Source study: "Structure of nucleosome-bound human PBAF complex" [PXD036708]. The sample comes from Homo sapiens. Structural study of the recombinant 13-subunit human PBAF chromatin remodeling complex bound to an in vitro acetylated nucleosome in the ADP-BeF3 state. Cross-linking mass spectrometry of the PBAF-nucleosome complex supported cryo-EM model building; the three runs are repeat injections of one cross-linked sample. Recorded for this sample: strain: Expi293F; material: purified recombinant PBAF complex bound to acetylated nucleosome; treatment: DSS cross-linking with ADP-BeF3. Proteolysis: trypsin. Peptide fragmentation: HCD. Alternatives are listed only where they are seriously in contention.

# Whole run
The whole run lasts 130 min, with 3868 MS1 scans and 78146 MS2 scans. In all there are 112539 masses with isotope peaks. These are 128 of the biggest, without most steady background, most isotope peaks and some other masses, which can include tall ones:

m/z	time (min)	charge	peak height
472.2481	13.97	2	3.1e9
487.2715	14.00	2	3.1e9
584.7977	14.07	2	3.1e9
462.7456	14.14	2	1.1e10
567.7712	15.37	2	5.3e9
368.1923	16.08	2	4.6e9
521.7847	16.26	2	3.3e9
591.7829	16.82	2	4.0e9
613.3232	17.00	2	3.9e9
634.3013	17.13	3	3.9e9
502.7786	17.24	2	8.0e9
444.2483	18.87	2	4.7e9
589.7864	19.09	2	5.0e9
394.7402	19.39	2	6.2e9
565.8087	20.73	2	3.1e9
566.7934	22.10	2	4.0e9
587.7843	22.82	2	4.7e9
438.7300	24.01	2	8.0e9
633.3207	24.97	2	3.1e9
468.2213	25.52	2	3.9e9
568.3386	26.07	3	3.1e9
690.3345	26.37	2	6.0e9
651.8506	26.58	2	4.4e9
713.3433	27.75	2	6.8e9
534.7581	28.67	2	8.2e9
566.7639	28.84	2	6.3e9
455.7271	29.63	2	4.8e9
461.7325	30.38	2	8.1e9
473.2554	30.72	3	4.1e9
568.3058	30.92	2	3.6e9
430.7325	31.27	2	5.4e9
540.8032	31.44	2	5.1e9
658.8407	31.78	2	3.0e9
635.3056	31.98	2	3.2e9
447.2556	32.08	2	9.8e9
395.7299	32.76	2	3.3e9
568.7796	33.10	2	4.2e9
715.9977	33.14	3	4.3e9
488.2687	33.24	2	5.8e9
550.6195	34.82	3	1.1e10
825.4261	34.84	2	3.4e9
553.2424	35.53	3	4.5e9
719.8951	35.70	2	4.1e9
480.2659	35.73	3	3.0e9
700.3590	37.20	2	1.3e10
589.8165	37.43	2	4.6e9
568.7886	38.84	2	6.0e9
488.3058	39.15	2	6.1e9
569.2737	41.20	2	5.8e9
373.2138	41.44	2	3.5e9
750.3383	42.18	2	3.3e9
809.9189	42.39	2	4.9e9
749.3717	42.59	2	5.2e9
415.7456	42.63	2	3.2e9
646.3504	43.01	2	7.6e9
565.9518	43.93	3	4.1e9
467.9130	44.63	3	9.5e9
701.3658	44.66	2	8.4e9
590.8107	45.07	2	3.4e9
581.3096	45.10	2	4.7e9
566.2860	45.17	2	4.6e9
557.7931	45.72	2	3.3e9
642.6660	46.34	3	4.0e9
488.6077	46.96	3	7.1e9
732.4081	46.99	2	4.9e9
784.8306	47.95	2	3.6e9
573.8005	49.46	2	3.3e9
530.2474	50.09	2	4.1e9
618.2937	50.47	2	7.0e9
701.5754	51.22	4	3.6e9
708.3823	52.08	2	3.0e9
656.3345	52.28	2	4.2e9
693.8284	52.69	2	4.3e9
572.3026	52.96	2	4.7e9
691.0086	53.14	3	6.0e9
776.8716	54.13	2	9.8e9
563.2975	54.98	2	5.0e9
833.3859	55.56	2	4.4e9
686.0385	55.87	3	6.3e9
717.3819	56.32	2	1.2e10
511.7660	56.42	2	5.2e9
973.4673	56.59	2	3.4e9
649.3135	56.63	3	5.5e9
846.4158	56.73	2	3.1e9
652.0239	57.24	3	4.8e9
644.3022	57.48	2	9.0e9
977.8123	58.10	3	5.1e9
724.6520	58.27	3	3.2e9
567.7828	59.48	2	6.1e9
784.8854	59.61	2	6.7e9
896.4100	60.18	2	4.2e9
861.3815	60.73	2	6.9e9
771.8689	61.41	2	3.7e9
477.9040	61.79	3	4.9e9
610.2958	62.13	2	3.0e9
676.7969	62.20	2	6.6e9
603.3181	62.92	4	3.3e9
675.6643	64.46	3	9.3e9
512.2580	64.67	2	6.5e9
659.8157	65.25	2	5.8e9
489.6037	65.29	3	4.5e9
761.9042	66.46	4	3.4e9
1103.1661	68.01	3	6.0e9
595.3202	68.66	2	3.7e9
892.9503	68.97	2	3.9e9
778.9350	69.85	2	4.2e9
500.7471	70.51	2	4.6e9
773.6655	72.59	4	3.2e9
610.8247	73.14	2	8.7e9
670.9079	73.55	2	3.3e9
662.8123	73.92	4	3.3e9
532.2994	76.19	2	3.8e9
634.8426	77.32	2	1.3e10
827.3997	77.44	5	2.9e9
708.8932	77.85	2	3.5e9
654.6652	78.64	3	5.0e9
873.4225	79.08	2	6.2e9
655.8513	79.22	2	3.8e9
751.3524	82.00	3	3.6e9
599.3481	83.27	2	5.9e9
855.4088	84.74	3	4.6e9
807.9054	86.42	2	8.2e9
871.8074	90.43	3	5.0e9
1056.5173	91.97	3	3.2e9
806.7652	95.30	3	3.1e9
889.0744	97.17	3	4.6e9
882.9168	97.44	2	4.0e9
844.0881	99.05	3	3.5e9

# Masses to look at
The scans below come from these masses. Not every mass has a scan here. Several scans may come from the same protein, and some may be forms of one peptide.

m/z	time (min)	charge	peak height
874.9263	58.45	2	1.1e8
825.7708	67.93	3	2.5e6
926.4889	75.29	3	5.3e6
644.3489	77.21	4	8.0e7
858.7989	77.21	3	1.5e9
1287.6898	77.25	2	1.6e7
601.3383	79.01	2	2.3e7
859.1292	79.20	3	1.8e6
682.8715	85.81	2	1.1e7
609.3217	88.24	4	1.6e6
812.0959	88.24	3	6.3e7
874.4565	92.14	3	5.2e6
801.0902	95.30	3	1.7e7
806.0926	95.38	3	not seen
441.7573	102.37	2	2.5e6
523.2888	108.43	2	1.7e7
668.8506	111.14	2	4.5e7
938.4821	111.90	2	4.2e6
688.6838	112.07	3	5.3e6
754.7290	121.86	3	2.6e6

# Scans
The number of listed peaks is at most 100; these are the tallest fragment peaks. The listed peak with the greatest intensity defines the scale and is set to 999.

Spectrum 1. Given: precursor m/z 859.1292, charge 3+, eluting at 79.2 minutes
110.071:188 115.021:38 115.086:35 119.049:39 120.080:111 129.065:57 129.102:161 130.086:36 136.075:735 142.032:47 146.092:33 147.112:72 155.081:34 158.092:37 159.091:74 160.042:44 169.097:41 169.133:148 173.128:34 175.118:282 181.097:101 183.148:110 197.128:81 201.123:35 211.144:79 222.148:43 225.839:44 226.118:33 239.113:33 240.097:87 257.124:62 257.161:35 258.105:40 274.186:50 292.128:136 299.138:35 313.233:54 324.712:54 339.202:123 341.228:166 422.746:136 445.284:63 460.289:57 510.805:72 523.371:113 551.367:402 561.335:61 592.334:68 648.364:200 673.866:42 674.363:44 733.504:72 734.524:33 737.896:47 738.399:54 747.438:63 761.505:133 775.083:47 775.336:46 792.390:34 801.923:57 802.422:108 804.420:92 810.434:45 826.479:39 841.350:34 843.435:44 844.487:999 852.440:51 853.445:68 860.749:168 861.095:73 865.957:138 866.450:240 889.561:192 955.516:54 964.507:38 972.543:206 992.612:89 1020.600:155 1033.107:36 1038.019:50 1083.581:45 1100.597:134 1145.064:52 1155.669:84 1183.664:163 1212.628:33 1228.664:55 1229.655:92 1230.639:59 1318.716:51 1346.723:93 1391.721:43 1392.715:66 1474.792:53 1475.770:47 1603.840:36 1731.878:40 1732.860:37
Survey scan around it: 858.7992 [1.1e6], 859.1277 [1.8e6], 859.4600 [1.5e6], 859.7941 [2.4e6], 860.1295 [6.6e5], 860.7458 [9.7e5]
Putative IDs: {"RAIPLPIQMYYQQQPVSTSVVR selected as M+1": "90%"}
From: AT-rich interactive domain-containing protein 2 (ARID2, Q68CP9)
Fragment assignments: 136.075 imm. Y; 158.092 y1-NH3; 169.133 internal-PV-CO; 175.118 y1; 183.148 internal-IP-CO; 197.128 internal-PV; 211.144 internal-IP; 226.118 internal-QP; 257.124 internal-QQ; 257.161 y2-NH3; 274.186 y2; 292.128 internal-YQ; 313.233 a3; 324.712 b6++; 339.202 internal-PIQ; 341.228 b3; 422.746 y8++; 445.284 b8++; 460.289 y4; 510.805 b9++; 523.371 a5; 551.367 b5; 561.335 y5; 592.334 b10++; 648.364 y6; 673.866 b11++; 674.363 b11++ isotope; 733.504 a7; 737.896 b12++; 738.399 b12++ isotope; 747.438 y7; 761.505 b7; 801.923 b13++; 802.422 b13++ isotope; 826.479 y8-H2O; 844.487 y8; 865.957 b14++; 889.561 b8; 955.516 y9-NH3; 972.543 y9; 1020.600 b9; 1083.581 y10-NH3; 1100.597 y10; 1155.669 a10; 1183.664 b10; 1228.664 y11; 1346.723 b11; 1391.721 y12; 1392.715 y12 isotope; 1474.792 b12

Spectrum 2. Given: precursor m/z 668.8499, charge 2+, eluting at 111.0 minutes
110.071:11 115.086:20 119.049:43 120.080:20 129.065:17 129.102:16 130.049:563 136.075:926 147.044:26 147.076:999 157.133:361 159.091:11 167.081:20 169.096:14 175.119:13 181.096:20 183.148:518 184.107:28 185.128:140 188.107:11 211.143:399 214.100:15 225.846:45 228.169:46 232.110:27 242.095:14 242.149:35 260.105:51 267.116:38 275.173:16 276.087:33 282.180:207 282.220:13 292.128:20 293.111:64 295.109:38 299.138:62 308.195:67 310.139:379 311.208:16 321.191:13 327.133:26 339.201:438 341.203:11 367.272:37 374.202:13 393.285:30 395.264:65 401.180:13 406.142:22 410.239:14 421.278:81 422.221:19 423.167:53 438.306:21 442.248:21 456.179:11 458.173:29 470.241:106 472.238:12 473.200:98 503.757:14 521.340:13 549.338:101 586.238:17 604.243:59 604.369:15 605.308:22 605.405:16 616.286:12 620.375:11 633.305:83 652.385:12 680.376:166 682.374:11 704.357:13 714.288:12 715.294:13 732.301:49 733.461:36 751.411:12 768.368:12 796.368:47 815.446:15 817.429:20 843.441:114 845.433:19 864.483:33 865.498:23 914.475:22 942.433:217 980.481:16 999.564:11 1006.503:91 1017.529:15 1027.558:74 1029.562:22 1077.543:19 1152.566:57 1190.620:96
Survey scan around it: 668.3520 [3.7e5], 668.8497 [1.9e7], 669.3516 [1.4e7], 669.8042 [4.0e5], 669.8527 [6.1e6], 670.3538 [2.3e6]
Putative IDs: {"AIPLPIQMYYQ": "99%"}
From: AT-rich interactive domain-containing protein 2 (ARID2, Q68CP9)
Fragment assignments: 129.065 y1-H2O; 130.049 y1-NH3; 136.075 imm. Y; 147.076 y1; 157.133 a2; 183.148 internal-IP-CO; 185.128 b2; 211.143 internal-IP; 232.110 internal-QM-CO; 242.149 internal-IQ; 260.105 internal-QM; 267.116 internal-MY-CO; 282.180 b3; 292.128 y2-H2O; 293.111 y2-NH3; 295.109 internal-MY; 299.138 internal-YY-CO; 308.195 internal-PLP; 310.139 y2; 327.133 internal-YY; 339.201 internal-PIQ; 367.272 a4; 395.264 b4; 421.278 internal-IPLP; 423.167 internal-QMY; 456.179 y3-NH3; 458.173 internal-MYY; 470.241 internal-PIQM; 473.200 y3; 549.338 internal-PLPIQ; 604.243 y4; 605.405 b6; 633.305 internal-PIQMY; 680.376 internal-PLPIQM; 732.301 y5; 733.461 b7; 796.368 internal-PIQMYY; 942.433 y7; 999.564 a9; 1027.558 b9; 1152.566 y9; 1190.620 b10

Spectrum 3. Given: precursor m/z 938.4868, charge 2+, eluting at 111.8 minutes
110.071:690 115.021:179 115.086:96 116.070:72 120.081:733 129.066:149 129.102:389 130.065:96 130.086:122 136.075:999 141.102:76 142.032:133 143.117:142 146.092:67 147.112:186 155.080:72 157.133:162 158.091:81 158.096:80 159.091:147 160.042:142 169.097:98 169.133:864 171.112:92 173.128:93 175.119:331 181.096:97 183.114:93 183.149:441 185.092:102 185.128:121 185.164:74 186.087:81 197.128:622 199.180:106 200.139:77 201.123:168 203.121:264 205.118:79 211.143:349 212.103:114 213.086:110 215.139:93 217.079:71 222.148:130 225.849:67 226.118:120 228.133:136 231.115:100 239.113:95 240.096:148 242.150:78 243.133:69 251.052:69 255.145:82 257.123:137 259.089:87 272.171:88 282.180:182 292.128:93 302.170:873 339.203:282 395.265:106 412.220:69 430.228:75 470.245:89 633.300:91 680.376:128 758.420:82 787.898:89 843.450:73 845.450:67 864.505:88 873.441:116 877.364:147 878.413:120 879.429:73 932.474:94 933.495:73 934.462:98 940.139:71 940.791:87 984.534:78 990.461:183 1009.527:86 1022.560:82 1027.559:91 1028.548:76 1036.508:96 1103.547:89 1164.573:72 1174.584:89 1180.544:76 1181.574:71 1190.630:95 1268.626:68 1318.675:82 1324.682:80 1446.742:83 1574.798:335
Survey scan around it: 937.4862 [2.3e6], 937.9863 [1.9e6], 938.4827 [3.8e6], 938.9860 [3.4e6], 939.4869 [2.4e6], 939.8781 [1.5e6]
Relative to scan 2, this peptide measures about 539.27 Da heavier. Recurring here: that scan's b2, b3, b4, b9 and b10.
Putative IDs: {"AIPLPIQMYYQQQPVS": "99%"}
From: AT-rich interactive domain-containing protein 2 (ARID2, Q68CP9)
Fragment assignments: 136.075 imm. Y; 157.133 a2; 185.128 b2; 205.118 y2; 282.180 b3; 302.170 y3; 339.203 internal-PIQ; 395.265 b4; 412.220 y4-H2O; 430.228 y4; 470.245 internal-PIQM; 633.300 internal-PIQMY; 680.376 internal-PLPIQM; 864.505 b8; 1027.559 b9; 1190.630 b10; 1318.675 b11; 1446.742 b12; 1574.798 b13

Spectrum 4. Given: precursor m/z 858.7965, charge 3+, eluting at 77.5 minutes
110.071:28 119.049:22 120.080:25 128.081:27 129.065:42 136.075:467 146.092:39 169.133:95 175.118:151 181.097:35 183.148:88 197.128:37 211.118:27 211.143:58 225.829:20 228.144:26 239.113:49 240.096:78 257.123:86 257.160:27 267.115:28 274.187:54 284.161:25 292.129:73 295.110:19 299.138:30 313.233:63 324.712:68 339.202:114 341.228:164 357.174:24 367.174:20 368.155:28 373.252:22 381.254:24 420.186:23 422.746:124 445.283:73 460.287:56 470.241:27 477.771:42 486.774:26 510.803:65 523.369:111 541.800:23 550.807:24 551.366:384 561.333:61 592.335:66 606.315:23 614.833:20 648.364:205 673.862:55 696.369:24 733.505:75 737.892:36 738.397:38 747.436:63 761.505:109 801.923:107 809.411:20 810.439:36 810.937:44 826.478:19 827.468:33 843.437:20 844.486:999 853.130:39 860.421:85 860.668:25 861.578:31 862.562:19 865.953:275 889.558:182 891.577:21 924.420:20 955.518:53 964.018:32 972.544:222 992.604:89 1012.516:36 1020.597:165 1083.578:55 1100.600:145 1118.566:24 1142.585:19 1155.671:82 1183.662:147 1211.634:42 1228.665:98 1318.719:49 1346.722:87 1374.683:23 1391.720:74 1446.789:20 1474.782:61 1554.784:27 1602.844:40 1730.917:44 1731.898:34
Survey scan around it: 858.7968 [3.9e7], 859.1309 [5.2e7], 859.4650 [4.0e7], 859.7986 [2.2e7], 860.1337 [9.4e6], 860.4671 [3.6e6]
Putative IDs: {"RAIPLPIQMYYQQQPVSTSVVR": "99%"}
From: AT-rich interactive domain-containing protein 2 (ARID2, Q68CP9)
Fragment assignments: 136.075 imm. Y; 169.133 internal-PV-CO; 175.118 y1; 183.148 internal-IP-CO; 197.128 internal-PV; 211.118 b2-NH3; 211.143 internal-IP; 228.144 b2; 257.123 internal-QQ; 257.160 y2-NH3; 267.115 internal-MY-CO; 274.187 y2; 284.161 internal-PVS; 292.129 internal-YQ; 295.110 internal-MY; 313.233 a3; 324.712 b6++; 339.202 internal-PIQ; 341.228 b3; 373.252 y3; 381.254 b7++; 420.186 internal-YQQ; 422.746 y8++; 445.283 b8++; 460.287 y4; 470.241 internal-PIQM; 477.771 y9-H2O++; 486.774 y9++; 510.803 b9++; 523.369 a5; 541.800 y10-H2O++; 550.807 y10++; 551.366 b5; 561.333 y5; 592.335 b10++; 606.315 y11-NH3++; 614.833 y11++; 648.364 y6; 673.862 b11++; 696.369 y12++; 733.505 a7; 737.892 b12++; 738.397 b12++ isotope; 747.436 y7; 761.505 b7; 801.923 b13++; 826.478 y8-H2O; 827.468 y8-NH3; 844.486 y8; 853.130 prec-NH3+++; 865.953 b14++; 889.558 b8; 955.518 y9-NH3; 964.018 b16++; 972.544 y9; 992.604 a9; 1012.516 y17++; 1020.597 b9; 1083.578 y10-NH3; 1100.600 y10; 1142.585 b20-NH3++; 1155.671 a10; 1183.662 b10; 1211.634 y11-NH3; 1228.665 y11; 1346.722 b11; 1374.683 y12-NH3; 1391.720 y12; 1446.789 a12; 1474.782 b12; 1554.784 y13; 1602.844 b13; 1730.917 b14

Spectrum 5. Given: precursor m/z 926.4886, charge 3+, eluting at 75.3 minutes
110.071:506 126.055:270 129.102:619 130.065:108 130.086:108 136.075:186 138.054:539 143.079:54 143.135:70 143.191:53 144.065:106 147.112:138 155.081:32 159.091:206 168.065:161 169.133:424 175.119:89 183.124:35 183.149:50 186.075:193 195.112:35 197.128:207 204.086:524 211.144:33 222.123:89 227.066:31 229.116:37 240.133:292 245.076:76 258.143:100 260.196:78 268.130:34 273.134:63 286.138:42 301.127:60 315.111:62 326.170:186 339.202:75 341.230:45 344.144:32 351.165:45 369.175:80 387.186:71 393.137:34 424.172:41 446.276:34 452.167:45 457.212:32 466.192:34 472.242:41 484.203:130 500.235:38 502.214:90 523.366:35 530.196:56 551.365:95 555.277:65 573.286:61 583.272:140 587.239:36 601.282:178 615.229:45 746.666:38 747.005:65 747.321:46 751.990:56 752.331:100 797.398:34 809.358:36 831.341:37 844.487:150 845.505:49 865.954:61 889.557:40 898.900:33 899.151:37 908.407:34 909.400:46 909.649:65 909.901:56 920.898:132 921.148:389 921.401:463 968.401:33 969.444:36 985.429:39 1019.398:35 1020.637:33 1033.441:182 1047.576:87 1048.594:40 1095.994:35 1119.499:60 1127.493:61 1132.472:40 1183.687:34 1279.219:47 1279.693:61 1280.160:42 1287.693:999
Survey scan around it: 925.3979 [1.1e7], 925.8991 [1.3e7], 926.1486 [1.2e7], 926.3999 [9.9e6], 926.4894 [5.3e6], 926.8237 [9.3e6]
Putative IDs: not identified

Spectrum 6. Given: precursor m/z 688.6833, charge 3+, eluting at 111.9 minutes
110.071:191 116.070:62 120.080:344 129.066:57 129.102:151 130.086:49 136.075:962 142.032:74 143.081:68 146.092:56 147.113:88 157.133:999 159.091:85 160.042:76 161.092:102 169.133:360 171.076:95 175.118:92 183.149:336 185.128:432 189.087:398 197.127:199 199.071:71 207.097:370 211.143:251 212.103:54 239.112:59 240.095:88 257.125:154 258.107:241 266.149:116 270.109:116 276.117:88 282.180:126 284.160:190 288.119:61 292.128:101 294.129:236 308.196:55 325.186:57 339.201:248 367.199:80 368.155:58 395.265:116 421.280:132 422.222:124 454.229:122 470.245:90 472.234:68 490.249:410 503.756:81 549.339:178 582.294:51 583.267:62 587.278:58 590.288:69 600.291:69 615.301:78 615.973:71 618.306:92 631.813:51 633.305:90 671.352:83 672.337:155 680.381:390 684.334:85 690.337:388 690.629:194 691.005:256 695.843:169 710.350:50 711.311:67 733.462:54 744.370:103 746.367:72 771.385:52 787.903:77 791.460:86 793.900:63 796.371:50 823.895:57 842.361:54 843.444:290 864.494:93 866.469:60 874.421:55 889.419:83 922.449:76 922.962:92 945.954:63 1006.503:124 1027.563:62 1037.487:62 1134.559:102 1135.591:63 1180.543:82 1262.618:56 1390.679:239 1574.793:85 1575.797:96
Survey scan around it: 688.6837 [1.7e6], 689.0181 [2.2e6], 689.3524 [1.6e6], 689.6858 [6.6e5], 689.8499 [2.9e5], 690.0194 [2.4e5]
Against scan 3, this peptide measures about 188.07 Da heavier. Recurring here: that scan's b2, b3, b4, b8, b9 and b13. Shifted by that mass: that scan's y3 to 490.249 (y5 here), y4 to 618.306 (y6 here).
Putative IDs: {"AIPLPIQMYYQQQPVSTS": "99%"}
From: AT-rich interactive domain-containing protein 2 (ARID2, Q68CP9)
Fragment assignments: 136.075 imm. Y; 157.133 a2; 185.128 b2; 189.087 y2-H2O; 207.097 y2; 266.149 internal-PVS-H2O; 276.117 y3-H2O; 282.180 b3; 284.160 internal-PVS; 294.129 y3; 308.196 internal-PLP; 325.186 internal-QPV; 339.201 internal-PIQ; 395.265 b4; 421.280 internal-IPLP; 470.245 internal-PIQM; 472.234 y5-H2O; 490.249 y5; 549.339 internal-PLPIQ; 600.291 y6-H2O; 618.306 y6; 633.305 internal-PIQMY; 680.381 internal-PLPIQM; 733.462 b7; 746.367 y7; 796.371 internal-PIQMYY; 864.494 b8; 874.421 y8; 1027.563 b9; 1037.487 y9; 1574.793 b13; 1575.797 b13 isotope

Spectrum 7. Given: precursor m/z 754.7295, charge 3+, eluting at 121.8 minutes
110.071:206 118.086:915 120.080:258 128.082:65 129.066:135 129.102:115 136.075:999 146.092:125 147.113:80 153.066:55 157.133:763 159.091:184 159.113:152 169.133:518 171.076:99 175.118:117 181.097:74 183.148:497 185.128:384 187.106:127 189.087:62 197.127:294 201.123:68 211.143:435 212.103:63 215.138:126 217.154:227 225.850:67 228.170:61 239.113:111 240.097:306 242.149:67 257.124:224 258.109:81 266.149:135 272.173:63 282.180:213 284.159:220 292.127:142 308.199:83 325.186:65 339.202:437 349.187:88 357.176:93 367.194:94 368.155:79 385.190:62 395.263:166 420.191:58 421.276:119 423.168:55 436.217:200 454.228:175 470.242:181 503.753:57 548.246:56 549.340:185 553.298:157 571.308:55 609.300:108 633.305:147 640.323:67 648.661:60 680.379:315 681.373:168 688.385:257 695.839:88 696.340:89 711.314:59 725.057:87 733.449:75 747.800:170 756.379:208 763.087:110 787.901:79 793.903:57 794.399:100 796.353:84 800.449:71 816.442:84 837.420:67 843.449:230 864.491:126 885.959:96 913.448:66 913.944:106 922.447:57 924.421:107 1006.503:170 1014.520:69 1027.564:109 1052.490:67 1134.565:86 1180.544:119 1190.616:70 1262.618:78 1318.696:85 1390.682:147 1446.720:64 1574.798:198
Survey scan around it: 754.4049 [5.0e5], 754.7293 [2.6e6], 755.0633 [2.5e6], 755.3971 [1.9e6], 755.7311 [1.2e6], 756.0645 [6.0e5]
Relative to scan 6, this peptide measures about 198.14 Da heavier. The peaks in common include scan 6's b2, b3, b4, b8, b9 and b13. Shifted by that mass: that scan's y5 to 688.385 (y7 here), y6 to 816.442 (y8 here).
Putative IDs: {"AIPLPIQMYYQQQPVSTSVV": "99%"}
From: AT-rich interactive domain-containing protein 2 (ARID2, Q68CP9)
Fragment assignments: 118.086 y1; 136.075 imm. Y; 157.133 a2; 185.128 b2; 217.154 y2; 266.149 internal-PVS-H2O; 282.180 b3; 284.159 internal-PVS; 325.186 internal-QPV; 339.202 internal-PIQ; 395.263 b4; 421.276 internal-IPLP; 423.168 internal-QMY; 470.242 internal-PIQM; 548.246 internal-YQQQ; 549.340 internal-PLPIQ; 571.308 internal-PVSTSV; 633.305 internal-PIQMY; 680.379 internal-PLPIQM; 688.385 y7; 816.442 y8; 864.491 b8; 1027.564 b9; 1190.616 b10; 1574.798 b13

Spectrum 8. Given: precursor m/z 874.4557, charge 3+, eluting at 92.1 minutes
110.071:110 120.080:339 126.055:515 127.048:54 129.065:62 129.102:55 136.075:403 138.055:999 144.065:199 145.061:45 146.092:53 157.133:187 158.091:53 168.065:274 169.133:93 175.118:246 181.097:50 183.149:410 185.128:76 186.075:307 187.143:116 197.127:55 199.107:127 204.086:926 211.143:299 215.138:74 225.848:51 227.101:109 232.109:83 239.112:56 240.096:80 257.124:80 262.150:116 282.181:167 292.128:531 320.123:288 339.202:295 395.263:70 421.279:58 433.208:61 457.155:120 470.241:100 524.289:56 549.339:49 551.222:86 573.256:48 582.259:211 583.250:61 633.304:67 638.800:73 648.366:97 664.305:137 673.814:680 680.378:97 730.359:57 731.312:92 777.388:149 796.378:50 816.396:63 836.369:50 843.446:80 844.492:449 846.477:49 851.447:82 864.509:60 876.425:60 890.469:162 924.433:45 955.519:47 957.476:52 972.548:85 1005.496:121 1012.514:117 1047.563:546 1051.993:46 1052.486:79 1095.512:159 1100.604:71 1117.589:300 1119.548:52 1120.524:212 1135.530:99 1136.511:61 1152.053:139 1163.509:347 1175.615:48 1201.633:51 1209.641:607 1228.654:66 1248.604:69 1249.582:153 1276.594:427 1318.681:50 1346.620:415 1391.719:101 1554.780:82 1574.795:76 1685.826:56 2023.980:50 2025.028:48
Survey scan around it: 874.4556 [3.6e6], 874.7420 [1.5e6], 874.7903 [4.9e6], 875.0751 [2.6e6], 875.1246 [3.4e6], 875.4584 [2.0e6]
Putative IDs: {"AIPLPIQMYYQQQPVSTSVVR with O-linked sugar of composition HexNAc1 (+203.079 Da); the site is not settled": "90%"}
From: AT-rich interactive domain-containing protein 2 (ARID2, Q68CP9)
Fragment assignments: 136.075 imm. Y; 138.055 HexNAc fragment oxonium; 144.065 HexNAc fragment oxonium; 157.133 a2; 158.091 y1-NH3; 168.065 HexNAc-2H2O oxonium; 175.118 y1; 185.128 b2; 186.075 HexNAc-H2O oxonium; 204.086 HexNAc oxonium; 282.181 b3; 339.202 internal-PIQ; 395.263 b4; 421.279 internal-IPLP; 470.241 internal-PIQM; 549.339 internal-PLPIQ; 583.250 internal-YYQQ; 633.304 internal-PIQMY; 648.366 y6; 680.378 internal-PLPIQM; 844.492 y8; 846.477 b8-H2O; 864.509 b8; 955.519 y9-NH3; 972.548 y9; 1012.514 y17++; 1100.604 y10; 1117.589 y19++; 1209.641 Y0++; 1228.654 y11; 1318.681 b11; 1391.719 y12; 1554.780 y13; 1574.795 b13; 1685.826 y14

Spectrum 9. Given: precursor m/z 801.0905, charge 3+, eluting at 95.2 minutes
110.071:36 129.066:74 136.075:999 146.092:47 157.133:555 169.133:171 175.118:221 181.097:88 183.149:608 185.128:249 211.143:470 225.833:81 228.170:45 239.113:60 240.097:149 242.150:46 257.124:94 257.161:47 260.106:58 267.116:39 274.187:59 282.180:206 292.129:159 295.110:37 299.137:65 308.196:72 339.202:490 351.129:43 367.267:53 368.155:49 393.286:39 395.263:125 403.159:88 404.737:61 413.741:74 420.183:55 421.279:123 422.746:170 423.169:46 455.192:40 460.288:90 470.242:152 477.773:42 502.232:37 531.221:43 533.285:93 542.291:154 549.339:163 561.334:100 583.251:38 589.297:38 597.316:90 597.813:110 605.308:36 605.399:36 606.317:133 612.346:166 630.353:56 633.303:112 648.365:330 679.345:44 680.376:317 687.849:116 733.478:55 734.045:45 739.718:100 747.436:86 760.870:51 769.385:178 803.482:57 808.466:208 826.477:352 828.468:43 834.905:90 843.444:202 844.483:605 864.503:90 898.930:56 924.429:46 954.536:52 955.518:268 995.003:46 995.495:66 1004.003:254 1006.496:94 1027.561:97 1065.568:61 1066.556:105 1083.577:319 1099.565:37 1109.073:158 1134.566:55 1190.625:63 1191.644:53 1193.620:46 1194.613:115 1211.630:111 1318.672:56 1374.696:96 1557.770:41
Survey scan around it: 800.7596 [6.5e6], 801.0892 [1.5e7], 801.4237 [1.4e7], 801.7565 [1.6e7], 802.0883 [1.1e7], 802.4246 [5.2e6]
Compared with scan 7, this peptide measures about 139.08 Da heavier. The peaks in common include scan 7's b2, b3, b4, b8, b9 and b10.
Putative IDs: {"AIPLPIQMYYQQ(-17.03)QPVSTSVVR": "60%", "AIPLPIQMYYQQQ(-17.03)PVSTSVVR": "15%"}
From: AT-rich interactive domain-containing protein 2 (ARID2, Q68CP9), if the peptide is right
Fragment assignments (first sequence): 136.075 imm. Y; 157.133 a2; 175.118 y1; 183.149 internal-IP-CO; 185.128 b2; 211.143 internal-IP; 240.097 internal-QQ(-17.03); 242.150 internal-IQ; 257.161 y2-NH3; 260.106 internal-QM; 267.116 internal-MY-CO; 274.187 y2; 282.180 b3; 292.129 internal-YQ; 295.110 internal-MY; 308.196 internal-PLP; 339.202 internal-PIQ; 367.267 a4; 368.155 internal-QQ(-17.03)Q; 395.263 b4; 403.159 internal-YQQ(-17.03); 413.741 y8-H2O++; 421.279 internal-IPLP; 422.746 y8++; 423.169 internal-QMY; 455.192 internal-YYQ; 460.288 y4; 470.242 internal-PIQM; 477.773 y9-H2O++; 531.221 internal-YQQ(-17.03)Q; 533.285 y10-H2O++; 542.291 y10++; 549.339 internal-PLPIQ; 561.334 y5; 597.316 y11-H2O++; 597.813 y11-NH3++; 605.399 b6; 606.317 y11++; 630.353 y6-H2O; 633.303 internal-PIQMY; 648.365 y6; 679.345 y12-NH3++; 680.376 internal-PLPIQM; 687.849 y12++; 739.718 y19+++; 747.436 y7; 760.870 y13-NH3++; 769.385 y13++; 826.477 y8-H2O; 834.905 y14++; 844.483 y8; 864.503 b8; 898.930 y15++; 954.536 y9-H2O; 955.518 y9-NH3; 995.003 y17-H2O++; 995.495 y17-NH3++; 1004.003 y17++; 1027.561 b9; 1065.568 y10-H2O; 1066.556 y10-NH3; 1083.577 y10; 1109.073 y19++; 1190.625 b10; 1193.620 y11-H2O; 1194.613 y11-NH3; 1211.630 y11; 1318.672 b11; 1374.696 y12; 1557.770 b13

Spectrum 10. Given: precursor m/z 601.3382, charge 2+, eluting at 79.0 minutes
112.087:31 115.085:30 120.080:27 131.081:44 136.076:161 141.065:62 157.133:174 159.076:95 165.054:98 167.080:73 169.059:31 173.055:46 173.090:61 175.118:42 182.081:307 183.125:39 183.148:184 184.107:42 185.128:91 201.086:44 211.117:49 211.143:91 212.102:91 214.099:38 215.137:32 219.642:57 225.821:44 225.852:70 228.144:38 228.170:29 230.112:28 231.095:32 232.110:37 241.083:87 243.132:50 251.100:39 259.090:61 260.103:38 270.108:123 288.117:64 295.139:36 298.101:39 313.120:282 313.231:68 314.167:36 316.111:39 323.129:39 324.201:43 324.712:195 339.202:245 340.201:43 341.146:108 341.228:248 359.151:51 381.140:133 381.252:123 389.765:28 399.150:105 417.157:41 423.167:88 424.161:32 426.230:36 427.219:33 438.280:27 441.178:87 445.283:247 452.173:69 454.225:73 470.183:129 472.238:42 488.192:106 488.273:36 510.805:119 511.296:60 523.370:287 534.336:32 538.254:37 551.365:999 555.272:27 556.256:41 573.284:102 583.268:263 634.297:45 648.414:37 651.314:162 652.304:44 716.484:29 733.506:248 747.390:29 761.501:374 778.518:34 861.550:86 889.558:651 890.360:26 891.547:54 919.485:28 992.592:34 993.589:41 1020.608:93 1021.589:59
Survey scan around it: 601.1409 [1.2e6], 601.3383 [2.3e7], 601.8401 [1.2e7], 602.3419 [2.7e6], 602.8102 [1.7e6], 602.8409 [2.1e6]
Relative to scan 4, this peptide measures about 1372.71 Da lighter. The peaks in common include that scan's b3, b5, b6++, b7, b7++, b8, b8++ and b9++. Shifted by that mass: that scan's y13 to 182.081 (y1 here).
Putative IDs: {"RAIPLPIQMY": "99%"}
From: AT-rich interactive domain-containing protein 2 (ARID2, Q68CP9)
Fragment assignments: 112.087 imm. R-NH3; 136.076 imm. Y; 157.133 internal-AI-CO; 182.081 y1; 183.148 internal-IP-CO; 185.128 internal-AI; 211.117 b2-NH3; 211.143 internal-IP; 228.144 b2; 232.110 internal-QM-CO; 260.103 internal-QM; 313.120 y2; 313.231 a3; 324.201 b3-NH3; 324.712 b6++; 339.202 internal-PIQ; 341.228 b3; 381.252 b7++; 423.167 y3-H2O; 438.280 b4; 441.178 y3; 445.283 b8++; 510.805 b9++; 523.370 a5; 534.336 b5-NH3; 551.365 b5; 648.414 b6; 651.314 y5; 733.506 a7; 761.501 b7; 889.558 b8

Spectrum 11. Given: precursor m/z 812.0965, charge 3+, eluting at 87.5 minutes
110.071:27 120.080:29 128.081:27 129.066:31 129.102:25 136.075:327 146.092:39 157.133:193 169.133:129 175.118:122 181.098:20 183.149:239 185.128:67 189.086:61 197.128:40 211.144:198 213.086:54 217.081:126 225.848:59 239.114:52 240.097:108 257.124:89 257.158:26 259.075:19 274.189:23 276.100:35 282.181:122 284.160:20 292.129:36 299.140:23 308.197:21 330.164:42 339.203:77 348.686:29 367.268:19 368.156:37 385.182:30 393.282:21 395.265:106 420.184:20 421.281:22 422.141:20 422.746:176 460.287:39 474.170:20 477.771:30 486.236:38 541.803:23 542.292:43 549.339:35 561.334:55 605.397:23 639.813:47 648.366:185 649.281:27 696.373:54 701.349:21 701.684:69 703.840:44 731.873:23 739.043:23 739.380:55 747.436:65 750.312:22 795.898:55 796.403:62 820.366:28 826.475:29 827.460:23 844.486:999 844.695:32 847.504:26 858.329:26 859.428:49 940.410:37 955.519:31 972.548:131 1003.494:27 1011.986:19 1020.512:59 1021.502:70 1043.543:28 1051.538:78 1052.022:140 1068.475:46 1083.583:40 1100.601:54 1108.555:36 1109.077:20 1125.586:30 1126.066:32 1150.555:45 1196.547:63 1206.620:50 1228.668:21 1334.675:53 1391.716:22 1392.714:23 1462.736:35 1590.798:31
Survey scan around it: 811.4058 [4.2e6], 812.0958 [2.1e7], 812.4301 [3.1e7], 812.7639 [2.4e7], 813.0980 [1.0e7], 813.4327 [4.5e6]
Compared with scan 4, this peptide measures about 140.10 Da lighter. Recurring here: that scan's y7, y8, y8++, y9, y10, y11, y12 and y12++. Shifted by that mass: that scan's b11 to 1206.620 (b10 here), b12 to 1334.675 (b11 here), b13 to 1462.736 (b12 here), b14 to 1590.798 (b13 here).
Putative IDs: {"AIPLPIQM(+15.99)YYQQQPVSTSVVR": "99%"}
From: AT-rich interactive domain-containing protein 2 (ARID2, Q68CP9)
Fragment assignments: 136.075 imm. Y; 157.133 a2; 169.133 internal-PV-CO; 175.118 y1; 183.149 internal-IP-CO; 185.128 b2; 189.086 internal-ST; 197.128 internal-PV; 211.144 internal-IP; 257.124 internal-QQ; 257.158 y2-NH3; 274.189 y2; 276.100 internal-QM(+15.99); 282.181 b3; 284.160 internal-PVS; 292.129 internal-YQ; 308.197 internal-PLP; 339.203 internal-PIQ; 367.268 a4; 385.182 internal-QQQ; 395.265 b4; 420.184 internal-YQQ; 421.281 internal-IPLP; 422.746 y8++; 460.287 y4; 474.170 internal-M(+15.99)YY; 477.771 y9-H2O++; 486.236 internal-PIQM(+15.99); 541.803 y10-H2O++; 542.292 y10-NH3++; 549.339 internal-PLPIQ; 561.334 y5; 605.397 b6; 648.366 y6; 696.373 y12++; 747.436 y7; 826.475 y8-H2O; 827.460 y8-NH3; 844.486 y8; 955.519 y9-NH3; 972.548 y9; 1020.512 y17++; 1083.583 y10-NH3; 1100.601 y10; 1125.586 y19++; 1206.620 b10; 1228.668 y11; 1334.675 b11; 1391.716 y12; 1392.714 y12 isotope; 1462.736 b12; 1590.798 b13

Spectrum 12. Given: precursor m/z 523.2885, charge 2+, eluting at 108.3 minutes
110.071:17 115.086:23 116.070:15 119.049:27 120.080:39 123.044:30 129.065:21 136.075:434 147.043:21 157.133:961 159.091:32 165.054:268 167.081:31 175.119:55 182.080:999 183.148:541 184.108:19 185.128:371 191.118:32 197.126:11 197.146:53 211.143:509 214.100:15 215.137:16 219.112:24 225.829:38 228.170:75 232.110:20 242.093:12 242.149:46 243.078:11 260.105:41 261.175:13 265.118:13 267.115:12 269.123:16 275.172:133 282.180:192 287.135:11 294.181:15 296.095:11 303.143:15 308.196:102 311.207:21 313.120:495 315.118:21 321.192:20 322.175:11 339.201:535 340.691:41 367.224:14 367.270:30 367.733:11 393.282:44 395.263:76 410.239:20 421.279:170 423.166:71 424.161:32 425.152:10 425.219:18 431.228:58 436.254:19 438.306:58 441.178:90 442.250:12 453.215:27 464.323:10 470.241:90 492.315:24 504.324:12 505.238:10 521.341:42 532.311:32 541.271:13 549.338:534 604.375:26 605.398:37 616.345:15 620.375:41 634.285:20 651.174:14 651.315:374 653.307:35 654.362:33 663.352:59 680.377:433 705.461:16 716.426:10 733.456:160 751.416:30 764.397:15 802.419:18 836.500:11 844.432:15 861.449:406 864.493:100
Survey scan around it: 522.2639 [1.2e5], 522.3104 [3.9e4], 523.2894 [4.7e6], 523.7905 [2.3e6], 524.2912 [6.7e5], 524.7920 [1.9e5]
Relative to scan 10, this peptide measures about 156.10 Da lighter. The peaks in common include that scan's y1, y2, y3 and y5. Moved by the same mass: scan 10's b3 to 185.128 (b2 here), b4 to 282.180 (b3 here), b5 to 395.263 (b4 here), b6 to 492.315 (b5 here), b7 to 605.398 (b6 here).
Putative IDs: {"AIPLPIQMY": "99%"}
From: AT-rich interactive domain-containing protein 2 (ARID2, Q68CP9)
Fragment assignments: 136.075 imm. Y; 157.133 a2; 182.080 y1; 183.148 internal-IP-CO; 185.128 b2; 211.143 internal-IP; 232.110 internal-QM-CO; 242.149 internal-IQ; 260.105 internal-QM; 282.180 b3; 308.196 internal-PLP; 313.120 y2; 339.201 internal-PIQ; 367.270 a4; 395.263 b4; 421.279 internal-IPLP; 423.166 y3-H2O; 441.178 y3; 464.323 a5; 470.241 internal-PIQM; 492.315 b5; 549.338 internal-PLPIQ; 605.398 b6; 634.285 y5-NH3; 651.315 y5; 680.377 internal-PLPIQM; 705.461 a7; 716.426 b7-NH3; 733.456 b7; 764.397 y6; 836.500 a8; 861.449 y7; 864.493 b8

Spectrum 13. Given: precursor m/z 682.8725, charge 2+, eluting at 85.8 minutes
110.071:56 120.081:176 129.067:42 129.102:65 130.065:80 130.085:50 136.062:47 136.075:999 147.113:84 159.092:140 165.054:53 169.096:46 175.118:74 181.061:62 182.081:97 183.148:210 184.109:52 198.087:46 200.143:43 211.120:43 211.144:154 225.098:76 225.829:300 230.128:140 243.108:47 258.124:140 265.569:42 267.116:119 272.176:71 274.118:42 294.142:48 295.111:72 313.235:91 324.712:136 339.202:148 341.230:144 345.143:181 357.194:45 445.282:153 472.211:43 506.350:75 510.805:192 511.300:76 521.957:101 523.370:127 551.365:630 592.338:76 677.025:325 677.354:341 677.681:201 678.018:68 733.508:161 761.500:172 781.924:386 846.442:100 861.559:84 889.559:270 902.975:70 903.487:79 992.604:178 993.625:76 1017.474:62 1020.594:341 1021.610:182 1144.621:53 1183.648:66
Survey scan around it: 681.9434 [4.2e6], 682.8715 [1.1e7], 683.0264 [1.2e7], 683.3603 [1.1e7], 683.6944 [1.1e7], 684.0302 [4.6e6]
Against scan 10, the neutral mass is about 163.07 Da heavier. The peaks in common include scan 10's b3, b5, b6++, b7, b8, b8++, b9++ and y1.
Putative IDs: {"RAIPLPIQMYY": "99%"}
From: AT-rich interactive domain-containing protein 2 (ARID2, Q68CP9)
Fragment assignments: 136.075 imm. Y; 182.081 y1; 211.120 b2-NH3; 313.235 a3; 324.712 b6++; 339.202 internal-PIQ; 341.230 b3; 345.143 y2; 445.282 b8++; 510.805 b9++; 523.370 a5; 551.365 b5; 592.338 b10++; 733.508 a7; 761.500 b7; 861.559 a8; 889.559 b8; 992.604 a9; 1020.594 b9; 1183.648 b10

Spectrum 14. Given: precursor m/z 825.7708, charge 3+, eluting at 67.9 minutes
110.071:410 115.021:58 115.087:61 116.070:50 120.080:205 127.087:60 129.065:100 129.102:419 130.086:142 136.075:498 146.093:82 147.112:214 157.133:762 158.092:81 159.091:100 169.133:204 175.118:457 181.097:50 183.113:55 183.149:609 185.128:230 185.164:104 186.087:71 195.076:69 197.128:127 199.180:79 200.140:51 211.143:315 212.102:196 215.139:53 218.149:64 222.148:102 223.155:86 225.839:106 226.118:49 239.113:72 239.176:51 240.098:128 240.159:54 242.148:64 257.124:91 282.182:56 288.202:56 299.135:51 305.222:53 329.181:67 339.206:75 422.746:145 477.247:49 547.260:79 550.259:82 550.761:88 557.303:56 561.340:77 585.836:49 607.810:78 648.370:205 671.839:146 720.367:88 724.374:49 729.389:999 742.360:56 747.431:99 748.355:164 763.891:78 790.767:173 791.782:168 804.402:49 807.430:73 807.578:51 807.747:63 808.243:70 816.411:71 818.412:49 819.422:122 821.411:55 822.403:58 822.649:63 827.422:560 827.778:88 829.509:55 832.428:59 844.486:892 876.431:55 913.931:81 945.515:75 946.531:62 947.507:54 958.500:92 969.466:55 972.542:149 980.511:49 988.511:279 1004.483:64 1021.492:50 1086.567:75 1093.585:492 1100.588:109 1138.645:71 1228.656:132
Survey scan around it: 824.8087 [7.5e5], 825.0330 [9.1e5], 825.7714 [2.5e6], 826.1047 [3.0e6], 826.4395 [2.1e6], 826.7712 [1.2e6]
Putative IDs: {"(+57.02)-AIPLPIQMYYQQQPVSTSVVR": "45%", "AIPLPIQM(+57.02)YYQQQPVSTSVVR": "25%"}
From: AT-rich interactive domain-containing protein 2 (ARID2, Q68CP9), if the peptide is right
Fragment assignments (first sequence): 129.065 b1; 136.075 imm. Y; 158.092 y1-NH3; 175.118 y1; 242.148 b2; 339.206 b3; 422.746 y8++; 561.340 y5; 648.370 y6; 747.431 y7; 844.486 y8; 972.542 y9; 1100.588 y10; 1228.656 y11

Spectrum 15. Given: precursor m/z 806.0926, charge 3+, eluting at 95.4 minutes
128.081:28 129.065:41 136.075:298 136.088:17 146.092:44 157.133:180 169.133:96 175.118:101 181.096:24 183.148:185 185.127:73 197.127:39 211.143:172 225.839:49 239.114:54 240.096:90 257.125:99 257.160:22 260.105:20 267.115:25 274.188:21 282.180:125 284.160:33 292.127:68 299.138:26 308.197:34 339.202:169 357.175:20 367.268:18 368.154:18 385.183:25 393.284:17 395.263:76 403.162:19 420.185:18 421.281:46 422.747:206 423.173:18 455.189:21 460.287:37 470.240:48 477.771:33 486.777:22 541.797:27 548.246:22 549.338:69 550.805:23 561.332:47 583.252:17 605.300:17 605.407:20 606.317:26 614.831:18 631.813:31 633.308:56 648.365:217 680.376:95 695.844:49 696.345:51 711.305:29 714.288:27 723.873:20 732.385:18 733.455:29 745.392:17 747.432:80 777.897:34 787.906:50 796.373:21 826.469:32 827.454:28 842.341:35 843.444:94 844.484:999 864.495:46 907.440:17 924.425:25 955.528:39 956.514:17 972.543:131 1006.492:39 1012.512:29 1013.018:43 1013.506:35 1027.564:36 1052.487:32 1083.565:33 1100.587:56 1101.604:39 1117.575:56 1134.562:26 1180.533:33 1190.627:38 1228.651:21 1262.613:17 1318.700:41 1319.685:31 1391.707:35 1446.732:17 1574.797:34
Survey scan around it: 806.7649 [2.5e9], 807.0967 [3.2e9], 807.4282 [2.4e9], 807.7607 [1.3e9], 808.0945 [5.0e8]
Putative IDs: unassigned

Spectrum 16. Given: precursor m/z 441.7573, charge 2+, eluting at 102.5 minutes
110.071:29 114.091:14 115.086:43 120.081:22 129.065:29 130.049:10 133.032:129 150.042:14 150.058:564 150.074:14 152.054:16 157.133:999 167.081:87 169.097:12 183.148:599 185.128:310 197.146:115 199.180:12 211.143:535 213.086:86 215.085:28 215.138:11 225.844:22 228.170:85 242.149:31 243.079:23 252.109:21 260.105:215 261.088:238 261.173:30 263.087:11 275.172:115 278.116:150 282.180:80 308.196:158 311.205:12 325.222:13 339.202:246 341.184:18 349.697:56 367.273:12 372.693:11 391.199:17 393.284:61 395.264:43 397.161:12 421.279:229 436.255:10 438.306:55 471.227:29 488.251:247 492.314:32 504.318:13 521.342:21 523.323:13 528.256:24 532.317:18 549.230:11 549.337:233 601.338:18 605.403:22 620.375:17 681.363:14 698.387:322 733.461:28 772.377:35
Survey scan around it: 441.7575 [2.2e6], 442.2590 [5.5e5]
Relative to scan 12, the neutral mass is about 163.06 Da lighter. Recurring here: scan 12's b2, b3, b4, b5, b6 and b7. Moved by the same mass: scan 12's y2 to 150.058 (y1 here), y3 to 278.116 (y2 here), y5 to 488.251 (y4 here), y6 to 601.338 (y5 here), y7 to 698.387 (y6 here).
Putative IDs: {"AIPLPIQM": "99%"}
From: AT-rich interactive domain-containing protein 2 (ARID2, Q68CP9)
Fragment assignments: 150.058 y1; 157.133 a2; 183.148 internal-IP-CO; 185.128 b2; 211.143 internal-IP; 242.149 internal-IQ; 260.105 y2-H2O; 261.088 y2-NH3; 278.116 y2; 282.180 b3; 308.196 internal-PLP; 339.202 internal-PIQ; 391.199 y3; 395.264 b4; 421.279 internal-IPLP; 471.227 y4-NH3; 488.251 y4; 492.314 b5; 549.337 internal-PLPIQ; 601.338 y5; 605.403 b6; 681.363 y6-NH3; 698.387 y6; 733.461 b7

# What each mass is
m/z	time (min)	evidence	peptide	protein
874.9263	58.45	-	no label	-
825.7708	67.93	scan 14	(+57.02)-AIPLPIQMYYQQQPVSTSVVR (only a guess)	ARID2, if the peptide is right
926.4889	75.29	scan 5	no label	-
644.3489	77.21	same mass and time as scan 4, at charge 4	RAIPLPIQMYYQQQPVSTSVVR	ARID2
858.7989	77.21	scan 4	RAIPLPIQMYYQQQPVSTSVVR	ARID2
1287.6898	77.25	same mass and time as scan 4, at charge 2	RAIPLPIQMYYQQQPVSTSVVR	ARID2
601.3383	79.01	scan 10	RAIPLPIQMY	ARID2
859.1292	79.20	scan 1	RAIPLPIQMYYQQQPVSTSVVR selected as M+1	ARID2
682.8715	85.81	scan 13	RAIPLPIQMYY	ARID2
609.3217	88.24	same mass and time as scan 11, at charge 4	AIPLPIQM(+15.99)YYQQQPVSTSVVR	ARID2
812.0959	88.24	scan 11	AIPLPIQM(+15.99)YYQQQPVSTSVVR	ARID2
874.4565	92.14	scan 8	AIPLPIQMYYQQQPVSTSVVR with O-linked sugar of composition HexNAc1 (+203.079 Da); the site is not settled	ARID2
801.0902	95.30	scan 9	AIPLPIQMYYQQ(-17.03)QPVSTSVVR (uncertain)	ARID2, if the peptide is right
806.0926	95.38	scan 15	no label	-
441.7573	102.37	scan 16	AIPLPIQM	ARID2
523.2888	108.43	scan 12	AIPLPIQMY	ARID2
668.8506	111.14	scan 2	AIPLPIQMYYQ	ARID2
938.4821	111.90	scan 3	AIPLPIQMYYQQQPVS	ARID2
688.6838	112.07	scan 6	AIPLPIQMYYQQQPVSTS	ARID2
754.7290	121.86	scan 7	AIPLPIQMYYQQQPVSTSVV	ARID2

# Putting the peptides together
- Scans 1, 2, 3, 4, 6, 7, 8, 10, 11, 12, 13 and 16: 10 peptides of AT-rich interactive domain-containing protein 2 (ARID2, Q68CP9). These scans cover residues 602-623 of its 1835 residues. Scans 9 and 14 may belong here too.